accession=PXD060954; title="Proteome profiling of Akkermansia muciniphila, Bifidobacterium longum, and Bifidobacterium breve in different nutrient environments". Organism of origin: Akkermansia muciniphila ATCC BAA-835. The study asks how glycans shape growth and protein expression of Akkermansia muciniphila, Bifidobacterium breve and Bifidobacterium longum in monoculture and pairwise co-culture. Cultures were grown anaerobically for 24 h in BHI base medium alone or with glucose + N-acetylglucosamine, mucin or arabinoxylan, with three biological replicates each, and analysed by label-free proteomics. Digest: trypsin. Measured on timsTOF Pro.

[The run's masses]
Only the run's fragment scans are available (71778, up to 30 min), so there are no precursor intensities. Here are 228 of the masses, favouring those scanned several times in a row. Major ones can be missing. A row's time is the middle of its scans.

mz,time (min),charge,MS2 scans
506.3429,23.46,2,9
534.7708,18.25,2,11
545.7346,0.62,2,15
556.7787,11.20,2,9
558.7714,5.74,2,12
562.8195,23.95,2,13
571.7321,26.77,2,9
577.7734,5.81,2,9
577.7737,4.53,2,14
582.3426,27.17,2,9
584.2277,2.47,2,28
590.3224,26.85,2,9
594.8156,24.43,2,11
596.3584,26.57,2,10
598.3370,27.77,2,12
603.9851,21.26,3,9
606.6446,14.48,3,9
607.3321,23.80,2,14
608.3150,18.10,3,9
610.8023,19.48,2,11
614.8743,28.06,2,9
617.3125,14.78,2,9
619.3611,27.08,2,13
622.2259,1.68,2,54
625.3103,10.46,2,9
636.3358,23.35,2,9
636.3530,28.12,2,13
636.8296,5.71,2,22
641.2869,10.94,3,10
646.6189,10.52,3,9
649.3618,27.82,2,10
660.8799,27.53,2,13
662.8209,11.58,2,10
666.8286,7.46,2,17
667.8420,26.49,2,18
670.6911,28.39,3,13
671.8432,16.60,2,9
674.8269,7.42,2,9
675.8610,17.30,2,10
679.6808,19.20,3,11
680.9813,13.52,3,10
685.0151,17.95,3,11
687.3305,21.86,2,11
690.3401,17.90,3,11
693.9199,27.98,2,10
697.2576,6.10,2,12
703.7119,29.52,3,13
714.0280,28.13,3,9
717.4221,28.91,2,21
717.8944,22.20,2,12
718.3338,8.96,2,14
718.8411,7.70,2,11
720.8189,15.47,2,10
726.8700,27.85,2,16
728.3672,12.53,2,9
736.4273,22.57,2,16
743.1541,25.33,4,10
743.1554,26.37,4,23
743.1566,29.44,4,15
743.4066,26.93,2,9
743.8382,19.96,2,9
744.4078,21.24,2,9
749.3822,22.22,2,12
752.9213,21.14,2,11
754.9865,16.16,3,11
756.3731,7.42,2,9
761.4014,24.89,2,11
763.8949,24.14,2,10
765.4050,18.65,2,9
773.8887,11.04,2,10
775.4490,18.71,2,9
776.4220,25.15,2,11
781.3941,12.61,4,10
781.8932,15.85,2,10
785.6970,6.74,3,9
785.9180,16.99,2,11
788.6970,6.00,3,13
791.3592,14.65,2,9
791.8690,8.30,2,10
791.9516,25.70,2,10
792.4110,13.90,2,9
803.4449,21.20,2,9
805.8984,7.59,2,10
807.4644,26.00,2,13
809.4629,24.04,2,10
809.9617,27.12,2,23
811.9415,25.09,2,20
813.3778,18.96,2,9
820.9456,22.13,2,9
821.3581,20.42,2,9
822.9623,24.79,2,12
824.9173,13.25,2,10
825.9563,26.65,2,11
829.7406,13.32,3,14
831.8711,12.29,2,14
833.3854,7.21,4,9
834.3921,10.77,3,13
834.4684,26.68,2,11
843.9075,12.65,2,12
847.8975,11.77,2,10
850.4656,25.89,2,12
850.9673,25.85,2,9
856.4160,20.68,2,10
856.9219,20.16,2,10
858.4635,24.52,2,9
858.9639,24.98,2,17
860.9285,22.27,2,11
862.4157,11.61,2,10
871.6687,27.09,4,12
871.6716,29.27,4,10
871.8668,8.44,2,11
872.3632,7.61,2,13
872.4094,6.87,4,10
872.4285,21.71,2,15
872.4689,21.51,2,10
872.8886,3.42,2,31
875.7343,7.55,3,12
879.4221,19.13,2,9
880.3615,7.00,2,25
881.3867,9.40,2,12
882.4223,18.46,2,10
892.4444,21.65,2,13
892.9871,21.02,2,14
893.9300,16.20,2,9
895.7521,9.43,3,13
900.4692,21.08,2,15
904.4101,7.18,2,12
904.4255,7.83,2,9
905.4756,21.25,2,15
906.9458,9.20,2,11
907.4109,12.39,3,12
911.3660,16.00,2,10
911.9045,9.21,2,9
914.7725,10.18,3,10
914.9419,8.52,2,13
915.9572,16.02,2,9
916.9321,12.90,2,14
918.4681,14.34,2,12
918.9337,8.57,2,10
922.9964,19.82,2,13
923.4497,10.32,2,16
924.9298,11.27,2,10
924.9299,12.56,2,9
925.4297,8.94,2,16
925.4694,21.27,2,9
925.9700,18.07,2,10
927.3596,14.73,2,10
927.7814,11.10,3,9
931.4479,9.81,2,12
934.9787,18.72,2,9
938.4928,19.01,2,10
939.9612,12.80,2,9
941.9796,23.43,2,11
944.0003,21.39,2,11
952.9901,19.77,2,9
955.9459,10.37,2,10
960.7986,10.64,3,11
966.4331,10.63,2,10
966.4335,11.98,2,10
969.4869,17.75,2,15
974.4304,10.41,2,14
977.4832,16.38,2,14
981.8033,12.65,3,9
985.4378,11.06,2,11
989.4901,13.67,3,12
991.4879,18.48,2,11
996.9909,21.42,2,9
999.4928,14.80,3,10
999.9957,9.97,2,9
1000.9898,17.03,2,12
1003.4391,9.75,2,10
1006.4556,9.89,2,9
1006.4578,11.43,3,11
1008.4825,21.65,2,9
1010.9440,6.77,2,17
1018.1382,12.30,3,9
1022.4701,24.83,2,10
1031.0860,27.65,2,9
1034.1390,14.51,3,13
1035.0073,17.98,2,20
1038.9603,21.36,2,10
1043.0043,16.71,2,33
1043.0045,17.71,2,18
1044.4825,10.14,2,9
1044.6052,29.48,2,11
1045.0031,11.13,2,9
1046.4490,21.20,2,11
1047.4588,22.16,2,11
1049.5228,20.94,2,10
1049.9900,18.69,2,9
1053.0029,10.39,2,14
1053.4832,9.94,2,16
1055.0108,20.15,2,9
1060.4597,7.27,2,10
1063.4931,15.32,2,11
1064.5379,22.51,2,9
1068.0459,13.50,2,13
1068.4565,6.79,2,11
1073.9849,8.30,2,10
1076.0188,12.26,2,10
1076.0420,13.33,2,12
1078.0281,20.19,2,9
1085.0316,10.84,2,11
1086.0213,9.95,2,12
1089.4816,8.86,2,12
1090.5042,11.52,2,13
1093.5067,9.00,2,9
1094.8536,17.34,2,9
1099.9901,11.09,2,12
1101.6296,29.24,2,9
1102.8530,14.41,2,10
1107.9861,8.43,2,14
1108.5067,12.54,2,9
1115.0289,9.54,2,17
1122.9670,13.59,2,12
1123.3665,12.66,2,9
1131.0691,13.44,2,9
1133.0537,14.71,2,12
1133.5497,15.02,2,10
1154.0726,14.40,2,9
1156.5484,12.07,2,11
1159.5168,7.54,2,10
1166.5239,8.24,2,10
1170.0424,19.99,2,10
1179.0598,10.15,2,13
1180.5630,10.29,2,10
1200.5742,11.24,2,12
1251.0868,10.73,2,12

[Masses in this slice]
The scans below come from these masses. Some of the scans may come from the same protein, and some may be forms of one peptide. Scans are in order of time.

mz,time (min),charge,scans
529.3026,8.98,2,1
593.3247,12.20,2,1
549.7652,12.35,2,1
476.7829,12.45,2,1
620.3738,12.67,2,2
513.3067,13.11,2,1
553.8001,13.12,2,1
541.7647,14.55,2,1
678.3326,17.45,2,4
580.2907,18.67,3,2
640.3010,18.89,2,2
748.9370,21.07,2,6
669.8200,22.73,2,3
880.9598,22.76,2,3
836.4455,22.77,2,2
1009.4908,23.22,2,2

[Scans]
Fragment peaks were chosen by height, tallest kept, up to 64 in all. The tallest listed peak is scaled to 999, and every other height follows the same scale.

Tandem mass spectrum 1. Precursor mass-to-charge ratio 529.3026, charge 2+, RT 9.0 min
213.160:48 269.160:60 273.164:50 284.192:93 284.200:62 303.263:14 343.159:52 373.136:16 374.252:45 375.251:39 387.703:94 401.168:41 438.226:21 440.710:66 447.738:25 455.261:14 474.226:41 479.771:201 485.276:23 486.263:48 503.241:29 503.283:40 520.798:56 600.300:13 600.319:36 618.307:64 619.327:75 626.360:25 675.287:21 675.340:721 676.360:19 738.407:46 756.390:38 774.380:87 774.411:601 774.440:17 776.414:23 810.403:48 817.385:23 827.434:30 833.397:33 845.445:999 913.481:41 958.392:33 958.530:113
Call: VLAVGDEAKR 99%
Fragment annotation:
b2: 213.16
b3: 284.20
internal AVGD: 343.16
internal GDEA: 373.14
y3: 374.25
y7++: 387.70
internal VGDE: 401.17
y9++: 479.77
y4-H2O: 485.28
y4-NH3: 486.26
prec-NH3++: 520.80
y5-H2O: 600.32
y6: 675.34
y7-H2O: 756.39
y7: 774.41
y8-H2O: 827.43
y8: 845.45
y9: 958.53

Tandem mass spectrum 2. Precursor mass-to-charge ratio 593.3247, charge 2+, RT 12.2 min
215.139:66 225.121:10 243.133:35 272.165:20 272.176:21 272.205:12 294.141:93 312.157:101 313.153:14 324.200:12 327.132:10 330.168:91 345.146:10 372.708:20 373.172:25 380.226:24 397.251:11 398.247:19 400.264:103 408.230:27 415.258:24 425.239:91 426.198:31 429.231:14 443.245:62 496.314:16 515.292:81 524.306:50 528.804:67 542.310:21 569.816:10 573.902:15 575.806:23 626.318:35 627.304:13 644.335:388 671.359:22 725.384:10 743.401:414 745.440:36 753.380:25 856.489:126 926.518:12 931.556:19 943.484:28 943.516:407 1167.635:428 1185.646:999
Call: ELSLVEDKPR 99%
Fragment annotation:
a2: 215.14
b2-H2O: 225.12
b2: 243.13
y2: 272.18
b3-H2O: 312.16
b3: 330.17
internal EDK: 373.17
y3: 400.26
b4-H2O: 425.24
internal SLVE: 429.23
b4: 443.25
y4: 515.29
b5-H2O: 524.31
y9++: 528.80
b5: 542.31
y5-H2O: 626.32
y5-NH3: 627.30
y5: 644.34
b6: 671.36
y6-H2O: 725.38
y6: 743.40
y7: 856.49
y8: 943.52
prec: 1185.65

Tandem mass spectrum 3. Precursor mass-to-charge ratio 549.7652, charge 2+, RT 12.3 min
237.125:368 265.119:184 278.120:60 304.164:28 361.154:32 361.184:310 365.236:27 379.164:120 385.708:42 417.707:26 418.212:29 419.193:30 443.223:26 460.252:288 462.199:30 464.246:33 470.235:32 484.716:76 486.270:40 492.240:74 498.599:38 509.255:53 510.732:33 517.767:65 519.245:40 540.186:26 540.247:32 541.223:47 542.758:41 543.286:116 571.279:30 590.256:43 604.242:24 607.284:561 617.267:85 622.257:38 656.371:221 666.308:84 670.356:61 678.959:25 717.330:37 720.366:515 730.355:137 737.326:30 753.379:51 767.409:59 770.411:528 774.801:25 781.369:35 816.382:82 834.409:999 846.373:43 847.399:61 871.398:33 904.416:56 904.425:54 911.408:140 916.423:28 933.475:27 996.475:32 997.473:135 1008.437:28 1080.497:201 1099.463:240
Call: TYNLM[+15.9949]VGER 99%
Fragment annotation:
a2: 237.13
b2: 265.12
y2: 304.16
b3-H2O: 361.15
y3: 361.18
b3: 379.16
y7-CH4SO++: 385.71
y7++: 417.71
y4-NH3: 443.22
y4: 460.25
a4: 464.25
b4: 492.24
prec-CH4SO++: 517.77
y5-CH4SO: 543.29
y5-NH3: 590.26
y5: 607.28
b5-NH3: 622.26
y6-CH4SO: 656.37
y6: 720.37
y7-CH4SO: 770.41
y7: 834.41
y8-CH4SO: 933.48
y8: 997.47

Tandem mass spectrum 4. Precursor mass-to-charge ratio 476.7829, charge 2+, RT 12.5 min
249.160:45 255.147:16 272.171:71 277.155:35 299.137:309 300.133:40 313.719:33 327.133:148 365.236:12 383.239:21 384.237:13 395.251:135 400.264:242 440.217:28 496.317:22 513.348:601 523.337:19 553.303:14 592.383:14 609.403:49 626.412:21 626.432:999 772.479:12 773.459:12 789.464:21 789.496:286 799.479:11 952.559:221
Call: YYLIKPR 99%
Fragment annotation:
internal YL-CO: 249.16
y2-NH3: 255.15
y2: 272.17
internal YL: 277.16
a2: 299.14
y5++: 313.72
b2: 327.13
y3-NH3: 383.24
y6++: 395.25
y3: 400.26
b3: 440.22
y4-NH3: 496.32
y4: 513.35
b4: 553.30
y5-NH3: 609.40
y5: 626.43
y6: 789.50
prec: 952.56

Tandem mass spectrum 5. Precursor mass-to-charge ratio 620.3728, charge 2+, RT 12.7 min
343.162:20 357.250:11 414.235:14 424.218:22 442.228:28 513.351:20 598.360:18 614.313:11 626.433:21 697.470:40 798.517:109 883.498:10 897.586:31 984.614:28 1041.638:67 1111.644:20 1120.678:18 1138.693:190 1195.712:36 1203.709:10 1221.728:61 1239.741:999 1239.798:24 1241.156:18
Call: TPGSVTAIRPLK 99%
Fragment annotation:
b4: 343.16
y3: 357.25
a5: 414.24
b5-H2O: 424.22
b5: 442.23
y4: 513.35
b7: 614.31
y5: 626.43
y6: 697.47
y7: 798.52
b9: 883.50
y8: 897.59
y9: 984.61
y10: 1041.64
y11-H2O: 1120.68
y11: 1138.69
prec: 1239.74

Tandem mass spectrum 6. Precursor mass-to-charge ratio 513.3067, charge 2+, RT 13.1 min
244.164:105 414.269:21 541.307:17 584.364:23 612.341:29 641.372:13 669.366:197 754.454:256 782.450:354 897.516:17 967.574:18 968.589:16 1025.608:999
Call: GRDLVAGLPK 99%
Fragment annotation:
y2: 244.16
y4: 414.27
b5: 541.31
b6: 612.34
a7: 641.37
b7: 669.37
a8: 754.45
b8: 782.45
y9: 968.59
prec: 1025.61

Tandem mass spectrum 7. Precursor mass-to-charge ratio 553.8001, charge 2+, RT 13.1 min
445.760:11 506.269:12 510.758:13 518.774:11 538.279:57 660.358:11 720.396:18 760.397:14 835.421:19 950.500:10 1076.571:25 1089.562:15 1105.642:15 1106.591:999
Call: no peptide assigned

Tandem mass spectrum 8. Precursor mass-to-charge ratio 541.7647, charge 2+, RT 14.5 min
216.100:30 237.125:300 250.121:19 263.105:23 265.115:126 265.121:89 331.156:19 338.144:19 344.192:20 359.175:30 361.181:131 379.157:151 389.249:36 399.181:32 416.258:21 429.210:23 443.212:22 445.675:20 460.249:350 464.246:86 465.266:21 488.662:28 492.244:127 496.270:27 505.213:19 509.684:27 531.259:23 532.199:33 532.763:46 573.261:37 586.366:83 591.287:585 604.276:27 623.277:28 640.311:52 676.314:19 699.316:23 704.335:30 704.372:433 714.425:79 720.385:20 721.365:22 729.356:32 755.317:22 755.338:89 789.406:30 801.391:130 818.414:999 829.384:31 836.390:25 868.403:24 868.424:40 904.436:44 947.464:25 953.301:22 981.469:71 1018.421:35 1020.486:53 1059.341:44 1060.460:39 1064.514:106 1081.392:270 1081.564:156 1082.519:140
Against scan 3, this peptide measures about 16.00 Da lighter. Recurring here: that scan's b2, b3, b4, y3 and y4. Shifted by that mass: that scan's y5 to 591.29, y6 to 704.37, y7 to 818.41, y8 to 981.47.
Call: TYNLMVGER 99%
Fragment annotation:
a2: 237.13
b2: 265.12
internal NLM: 359.18
y3: 361.18
b3: 379.16
y4: 460.25
a4: 464.25
b4: 492.24
prec-H2O++: 532.76
y5: 591.29
b5: 623.28
b6-H2O: 704.34
y6: 704.37
y7-NH3: 801.39
y7: 818.41
y8: 981.47
prec: 1082.52

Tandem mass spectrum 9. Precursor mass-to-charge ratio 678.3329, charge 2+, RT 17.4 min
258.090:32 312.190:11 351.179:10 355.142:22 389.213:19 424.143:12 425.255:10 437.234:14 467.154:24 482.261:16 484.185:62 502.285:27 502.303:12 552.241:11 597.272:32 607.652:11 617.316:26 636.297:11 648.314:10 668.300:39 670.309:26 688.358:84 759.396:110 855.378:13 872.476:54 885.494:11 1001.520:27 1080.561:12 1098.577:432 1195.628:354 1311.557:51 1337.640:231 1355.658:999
Call: C[+57.0215]PPELAADLVDR 99%
Fragment annotation:
b2: 258.09
b3: 355.14
y3: 389.21
internal PPEL: 437.23
internal PELAA: 482.26
b4: 484.19
y4: 502.30
b5: 597.27
y5: 617.32
b6: 668.30
y6: 688.36
y7: 759.40
y8: 872.48
y9: 1001.52
y10-H2O: 1080.56
y10: 1098.58
y11: 1195.63
prec: 1355.66

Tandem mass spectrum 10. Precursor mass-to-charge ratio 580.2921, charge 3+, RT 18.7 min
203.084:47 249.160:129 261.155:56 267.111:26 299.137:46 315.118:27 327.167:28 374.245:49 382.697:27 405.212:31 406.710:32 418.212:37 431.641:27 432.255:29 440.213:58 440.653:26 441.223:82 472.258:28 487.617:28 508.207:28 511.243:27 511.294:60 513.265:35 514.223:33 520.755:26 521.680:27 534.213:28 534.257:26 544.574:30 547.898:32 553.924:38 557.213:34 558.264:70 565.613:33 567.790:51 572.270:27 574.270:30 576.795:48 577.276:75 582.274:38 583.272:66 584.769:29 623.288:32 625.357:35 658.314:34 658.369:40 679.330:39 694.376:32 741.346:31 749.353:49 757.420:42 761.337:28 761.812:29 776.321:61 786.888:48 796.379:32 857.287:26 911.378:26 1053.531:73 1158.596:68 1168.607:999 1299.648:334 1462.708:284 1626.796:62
Call: LYYMPQGEVFHLNK 99%
Fragment annotation:
a2: 249.16
y2: 261.16
y3: 374.25
b3: 440.21
y8++: 472.26
y4: 511.29
internal PQGEVF: 658.31
y5: 658.37
b6: 796.38
y9-H2O: 1053.53
y10: 1168.61
y11: 1299.65
y12: 1462.71

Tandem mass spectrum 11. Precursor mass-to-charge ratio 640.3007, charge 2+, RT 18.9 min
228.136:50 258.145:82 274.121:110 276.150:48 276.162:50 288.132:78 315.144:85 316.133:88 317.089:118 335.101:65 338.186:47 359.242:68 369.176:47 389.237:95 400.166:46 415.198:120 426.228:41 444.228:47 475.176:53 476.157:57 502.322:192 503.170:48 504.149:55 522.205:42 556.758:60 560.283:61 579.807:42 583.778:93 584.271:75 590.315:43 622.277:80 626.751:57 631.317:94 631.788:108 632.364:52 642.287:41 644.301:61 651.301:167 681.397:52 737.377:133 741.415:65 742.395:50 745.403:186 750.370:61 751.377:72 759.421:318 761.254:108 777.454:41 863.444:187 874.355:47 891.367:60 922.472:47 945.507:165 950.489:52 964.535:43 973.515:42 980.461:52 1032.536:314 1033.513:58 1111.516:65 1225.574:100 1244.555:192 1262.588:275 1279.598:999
Call: C[+57.0215]SSWQELLEK 99%
Fragment annotation:
y2-H2O: 258.15
y2: 276.15
b3-H2O: 317.09
b3: 335.10
y3: 389.24
y4: 502.32
b4-H2O: 503.17
y9++: 560.28
prec-NH3++: 631.79
y6-H2O: 741.42
y6-NH3: 742.40
y6: 759.42
b6-NH3: 761.25
b7-NH3: 874.36
b7: 891.37
y7: 945.51
y8: 1032.54
prec: 1279.60

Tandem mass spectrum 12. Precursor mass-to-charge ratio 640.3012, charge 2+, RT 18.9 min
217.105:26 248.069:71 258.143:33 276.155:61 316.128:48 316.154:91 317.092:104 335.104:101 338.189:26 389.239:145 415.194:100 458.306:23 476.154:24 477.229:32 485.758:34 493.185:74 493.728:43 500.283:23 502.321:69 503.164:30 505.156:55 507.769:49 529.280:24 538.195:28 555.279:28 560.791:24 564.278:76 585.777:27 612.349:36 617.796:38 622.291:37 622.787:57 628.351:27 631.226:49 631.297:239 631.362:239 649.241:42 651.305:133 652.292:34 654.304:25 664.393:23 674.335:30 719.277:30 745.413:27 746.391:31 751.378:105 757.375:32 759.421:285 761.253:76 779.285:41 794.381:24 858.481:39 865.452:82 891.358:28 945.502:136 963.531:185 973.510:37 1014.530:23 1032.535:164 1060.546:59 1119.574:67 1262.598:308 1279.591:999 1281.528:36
The same precursor as scan 11 and at about the same time. Shared peaks include that scan's b3, b7, y2, y3, y4, y6, y7 and y8.
Call: C[+57.0215]SSWQELLEK 99%
Fragment annotation:
b2: 248.07
y2-H2O: 258.14
y2: 276.16
b3-H2O: 317.09
b3: 335.10
y3: 389.24
y4: 502.32
b4-H2O: 503.16
y8-H2O++: 507.77
b5-H2O: 631.23
prec-H2O++: 631.30
y5: 631.36
b5: 649.24
y6: 759.42
b6-NH3: 761.25
b7: 891.36
y7: 945.50
y8-H2O: 1014.53
y8: 1032.54
y9: 1119.57
prec: 1279.59

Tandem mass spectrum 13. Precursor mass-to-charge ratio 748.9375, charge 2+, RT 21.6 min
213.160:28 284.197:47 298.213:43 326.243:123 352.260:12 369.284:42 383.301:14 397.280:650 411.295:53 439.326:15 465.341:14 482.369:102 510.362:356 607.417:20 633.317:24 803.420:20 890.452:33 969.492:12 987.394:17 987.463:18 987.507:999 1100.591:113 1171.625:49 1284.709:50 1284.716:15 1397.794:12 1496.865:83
Call: VLIAIPSGITEVER 99%
Fragment annotation:
b2: 213.16
internal LIA: 298.21
b3: 326.24
a4: 369.28
b4: 397.28
internal LIAI: 411.30
a5: 482.37
b5: 510.36
b6: 607.42
y5: 633.32
y7: 803.42
y8: 890.45
y9-H2O: 969.49
y9: 987.51
y10: 1100.59
y11: 1171.63
y12: 1284.72
y13: 1397.79
prec: 1496.87

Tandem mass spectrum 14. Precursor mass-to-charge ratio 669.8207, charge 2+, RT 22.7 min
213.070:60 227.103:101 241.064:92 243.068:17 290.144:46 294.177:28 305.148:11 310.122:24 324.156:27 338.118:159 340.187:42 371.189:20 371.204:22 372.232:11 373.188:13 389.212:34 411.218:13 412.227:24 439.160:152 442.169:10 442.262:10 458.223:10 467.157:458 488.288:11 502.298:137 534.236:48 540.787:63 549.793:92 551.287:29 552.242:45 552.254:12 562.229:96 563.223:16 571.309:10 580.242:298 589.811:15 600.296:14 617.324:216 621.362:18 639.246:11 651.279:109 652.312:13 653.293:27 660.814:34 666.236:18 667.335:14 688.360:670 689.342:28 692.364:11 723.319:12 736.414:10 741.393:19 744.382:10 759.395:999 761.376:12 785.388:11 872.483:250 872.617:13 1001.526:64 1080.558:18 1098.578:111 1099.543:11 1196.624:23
Compared with scan 9, this peptide measures about 17.02 Da lighter. Recurring here: scan 9's y3, y4, y5, y6, y7, y8, y9 and y10. Shifted by that mass: that scan's b2 to 241.06, b3 to 338.12, b4 to 467.16, b5 to 580.24, b6 to 651.28.
Call: C[+39.9949]PPELAADLVDR 75%
Fragment annotation:
a2: 213.07
internal PE: 227.10
b2: 241.06
y2: 290.14
a3: 310.12
internal PPE: 324.16
b3: 338.12
internal PEL: 340.19
internal LAAD: 371.19
y3-H2O: 371.20
y3: 389.21
a4: 439.16
b4: 467.16
y4: 502.30
y10-H2O++: 540.79
y10++: 549.79
b5-H2O: 562.23
b5: 580.24
y11-NH3++: 589.81
y5-NH3: 600.30
y5: 617.32
b6: 651.28
prec-H2O++: 660.81
y6: 688.36
y7-H2O: 741.39
y7: 759.40
y8: 872.48
y9: 1001.53
y10-H2O: 1080.56
y10: 1098.58

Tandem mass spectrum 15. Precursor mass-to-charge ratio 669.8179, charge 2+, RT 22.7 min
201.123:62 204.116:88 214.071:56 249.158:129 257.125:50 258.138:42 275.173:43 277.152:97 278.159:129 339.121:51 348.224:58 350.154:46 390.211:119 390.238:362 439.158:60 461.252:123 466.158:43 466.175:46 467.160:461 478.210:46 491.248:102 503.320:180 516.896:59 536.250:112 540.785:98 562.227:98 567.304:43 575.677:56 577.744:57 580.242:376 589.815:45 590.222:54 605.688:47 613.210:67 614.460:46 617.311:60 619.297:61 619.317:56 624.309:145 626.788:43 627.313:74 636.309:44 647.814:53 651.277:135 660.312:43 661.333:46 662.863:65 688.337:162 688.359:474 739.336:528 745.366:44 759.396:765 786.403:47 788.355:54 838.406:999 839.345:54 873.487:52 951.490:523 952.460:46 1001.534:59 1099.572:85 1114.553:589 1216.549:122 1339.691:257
Call: C[+39.9949]PPELAADLVDR 40%
Fragment annotation:
b4: 467.16
y10-H2O++: 540.79
b5-H2O: 562.23
b5: 580.24
b6: 651.28
y6: 688.36
y7: 759.40

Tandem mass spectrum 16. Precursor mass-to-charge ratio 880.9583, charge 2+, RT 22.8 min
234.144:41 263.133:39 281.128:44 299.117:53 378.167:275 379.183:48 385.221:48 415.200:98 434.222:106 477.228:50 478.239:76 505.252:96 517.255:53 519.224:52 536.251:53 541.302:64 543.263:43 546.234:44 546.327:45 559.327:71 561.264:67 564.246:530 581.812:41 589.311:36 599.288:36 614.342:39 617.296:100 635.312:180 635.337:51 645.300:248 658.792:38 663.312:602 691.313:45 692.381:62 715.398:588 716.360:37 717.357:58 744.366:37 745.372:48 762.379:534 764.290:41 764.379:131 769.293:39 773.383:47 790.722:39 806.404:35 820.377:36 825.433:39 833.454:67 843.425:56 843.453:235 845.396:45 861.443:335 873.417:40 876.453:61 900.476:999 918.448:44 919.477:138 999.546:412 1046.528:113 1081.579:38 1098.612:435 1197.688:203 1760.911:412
Call: TFEWVVVGQPLAEASK 99%
Fragment annotation:
y2: 234.14
b3: 378.17
internal WVV: 385.22
internal EWV: 415.20
y4: 434.22
y5: 505.25
a4: 536.25
y11-NH3++: 541.30
b4-H2O: 546.23
b4: 564.25
a5: 635.31
b5-H2O: 645.30
b5: 663.31
y13++: 692.38
y7: 715.40
b6-H2O: 744.37
b6: 762.38
y8-H2O: 825.43
a7: 833.45
y8: 843.45
b7: 861.44
y9: 900.48
y10: 999.55
b9: 1046.53
y11-NH3: 1081.58
y11: 1098.61
y12: 1197.69
prec: 1760.91

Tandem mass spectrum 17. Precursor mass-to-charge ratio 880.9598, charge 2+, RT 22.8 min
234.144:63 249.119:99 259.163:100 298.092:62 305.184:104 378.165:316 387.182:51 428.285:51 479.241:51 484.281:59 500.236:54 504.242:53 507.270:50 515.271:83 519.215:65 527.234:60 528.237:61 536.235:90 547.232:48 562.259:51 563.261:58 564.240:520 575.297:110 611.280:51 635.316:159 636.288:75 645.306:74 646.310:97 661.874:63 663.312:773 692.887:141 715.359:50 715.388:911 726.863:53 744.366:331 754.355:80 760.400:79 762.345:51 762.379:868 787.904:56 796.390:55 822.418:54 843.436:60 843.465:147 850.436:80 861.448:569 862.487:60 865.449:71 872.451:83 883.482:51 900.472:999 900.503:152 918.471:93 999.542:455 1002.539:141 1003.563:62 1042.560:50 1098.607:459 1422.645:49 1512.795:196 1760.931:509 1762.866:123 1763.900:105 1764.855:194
Same precursor as scan 16 and at about the same time. The peaks in common include scan 16's b6, b7, y2, y7, y8, y9, y10 and y11.
Call: TFEWVVVGQPLAEASK 99%
Fragment annotation:
y2: 234.14
b2: 249.12
y3: 305.18
b3: 378.17
b4: 564.24
a5: 635.32
b5-H2O: 645.31
b5: 663.31
y7: 715.39
b6-H2O: 744.37
b6: 762.38
b7-H2O: 843.44
y8: 843.47
b7: 861.45
prec-NH3++: 872.45
y9: 900.47
b8: 918.47
y10: 999.54
y11: 1098.61
y14: 1512.80

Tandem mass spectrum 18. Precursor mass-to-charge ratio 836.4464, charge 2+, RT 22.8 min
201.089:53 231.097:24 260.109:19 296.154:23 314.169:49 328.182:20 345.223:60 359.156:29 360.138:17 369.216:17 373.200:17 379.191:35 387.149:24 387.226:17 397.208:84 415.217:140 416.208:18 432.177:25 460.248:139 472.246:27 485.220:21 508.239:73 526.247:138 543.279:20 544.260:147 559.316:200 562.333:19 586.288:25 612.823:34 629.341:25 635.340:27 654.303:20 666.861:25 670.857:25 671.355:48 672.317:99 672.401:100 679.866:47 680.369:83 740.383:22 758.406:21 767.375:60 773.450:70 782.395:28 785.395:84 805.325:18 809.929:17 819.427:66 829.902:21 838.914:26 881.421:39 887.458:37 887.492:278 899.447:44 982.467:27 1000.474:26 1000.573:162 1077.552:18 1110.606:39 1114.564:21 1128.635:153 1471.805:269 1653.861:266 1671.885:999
Call: EALTEQLNTIVDAVR 99%
Fragment annotation:
b2: 201.09
internal TE: 231.10
b3: 314.17
y3: 345.22
internal TEQ: 359.16
y7++: 387.23
b4-H2O: 397.21
b4: 415.22
y4: 460.25
b5-H2O: 526.25
b5: 544.26
y5: 559.32
y11++: 629.34
b6-H2O: 654.30
y12-H2O++: 670.86
y12-NH3++: 671.36
b6: 672.32
y6: 672.40
y12++: 679.87
y7: 773.45
b7: 785.40
y8: 887.49
b8: 899.45
y9: 1000.57
y10: 1128.64
y13: 1471.81
prec: 1671.89

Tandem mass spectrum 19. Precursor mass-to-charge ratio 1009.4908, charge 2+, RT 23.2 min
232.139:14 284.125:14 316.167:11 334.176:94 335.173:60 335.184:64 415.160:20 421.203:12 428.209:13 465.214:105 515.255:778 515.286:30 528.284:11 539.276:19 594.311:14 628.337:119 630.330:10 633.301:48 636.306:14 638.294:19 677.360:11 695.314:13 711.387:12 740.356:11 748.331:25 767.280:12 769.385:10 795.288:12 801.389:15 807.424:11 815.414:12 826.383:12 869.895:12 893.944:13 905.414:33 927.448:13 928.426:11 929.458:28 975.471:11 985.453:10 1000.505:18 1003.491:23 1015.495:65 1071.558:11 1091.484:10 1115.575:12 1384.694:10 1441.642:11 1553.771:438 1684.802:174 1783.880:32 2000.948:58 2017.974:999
Call: SFVMPADGVVSNWIPADGR 99%
Fragment annotation:
y2: 232.14
internal PAD: 284.13
b3-H2O: 316.17
b3: 334.18
internal MPAD: 415.16
b4: 465.21
y5: 515.26
y6: 628.34
b6: 633.30
b7: 748.33
b10: 1003.49
y9: 1015.50
y15: 1553.77
y16: 1684.80
y17: 1783.88
prec: 2017.97

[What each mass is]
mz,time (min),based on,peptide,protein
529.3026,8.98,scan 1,VLAVGDEAKR,mreB
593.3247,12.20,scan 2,ELSLVEDKPR,HlyD family efflux transporter periplasmic adaptor subunit (B2UMZ2)
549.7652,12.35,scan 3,TYNLM[+15.9949]VGER,mreB
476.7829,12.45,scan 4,YYLIKPR,mreB
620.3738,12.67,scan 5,TPGSVTAIRPLK,mreB
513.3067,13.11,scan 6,GRDLVAGLPK,mreB
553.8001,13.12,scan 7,unassigned,-
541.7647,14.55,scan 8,TYNLMVGER,mreB
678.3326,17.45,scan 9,C[+57.0215]PPELAADLVDR,mreB
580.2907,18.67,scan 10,LYYMPQGEVFHLNK,HlyD family efflux transporter periplasmic adaptor subunit (B2UMZ2)
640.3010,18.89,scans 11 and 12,C[+57.0215]SSWQELLEK,HlyD family efflux transporter periplasmic adaptor subunit (B2UMZ2)
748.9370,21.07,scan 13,VLIAIPSGITEVER,mreB
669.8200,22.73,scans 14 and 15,C[+39.9949]PPELAADLVDR (uncertain),"mreB, if the peptide is right"
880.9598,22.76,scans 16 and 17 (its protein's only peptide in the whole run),TFEWVVVGQPLAEASK,Citrate transporter (B2UQ66) (rests on one peptide)
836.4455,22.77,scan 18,EALTEQLNTIVDAVR,mreB
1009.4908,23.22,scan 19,SFVMPADGVVSNWIPADGR,HlyD family efflux transporter periplasmic adaptor subunit (B2UMZ2)

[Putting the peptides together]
- Scans 1, 3, 4, 5, 6, 8, 9, 13 and 18: 8 peptides of Cell shape-determining protein MreB (mreB, B2UP08). These scans cover residues 49-58, 63-74, 99-119, 201-209, 234-243, 254-268 and 274-285 of its 343 residues. Scans 14 and 15 may belong here too.
- Scans 2, 10, 11, 12 and 19: 4 peptides of HlyD family efflux transporter periplasmic adaptor subunit (Amuc_0359, B2UMZ2). These scans cover residues 74-92, 177-186, 314-327 and 339-348 of its 368 residues.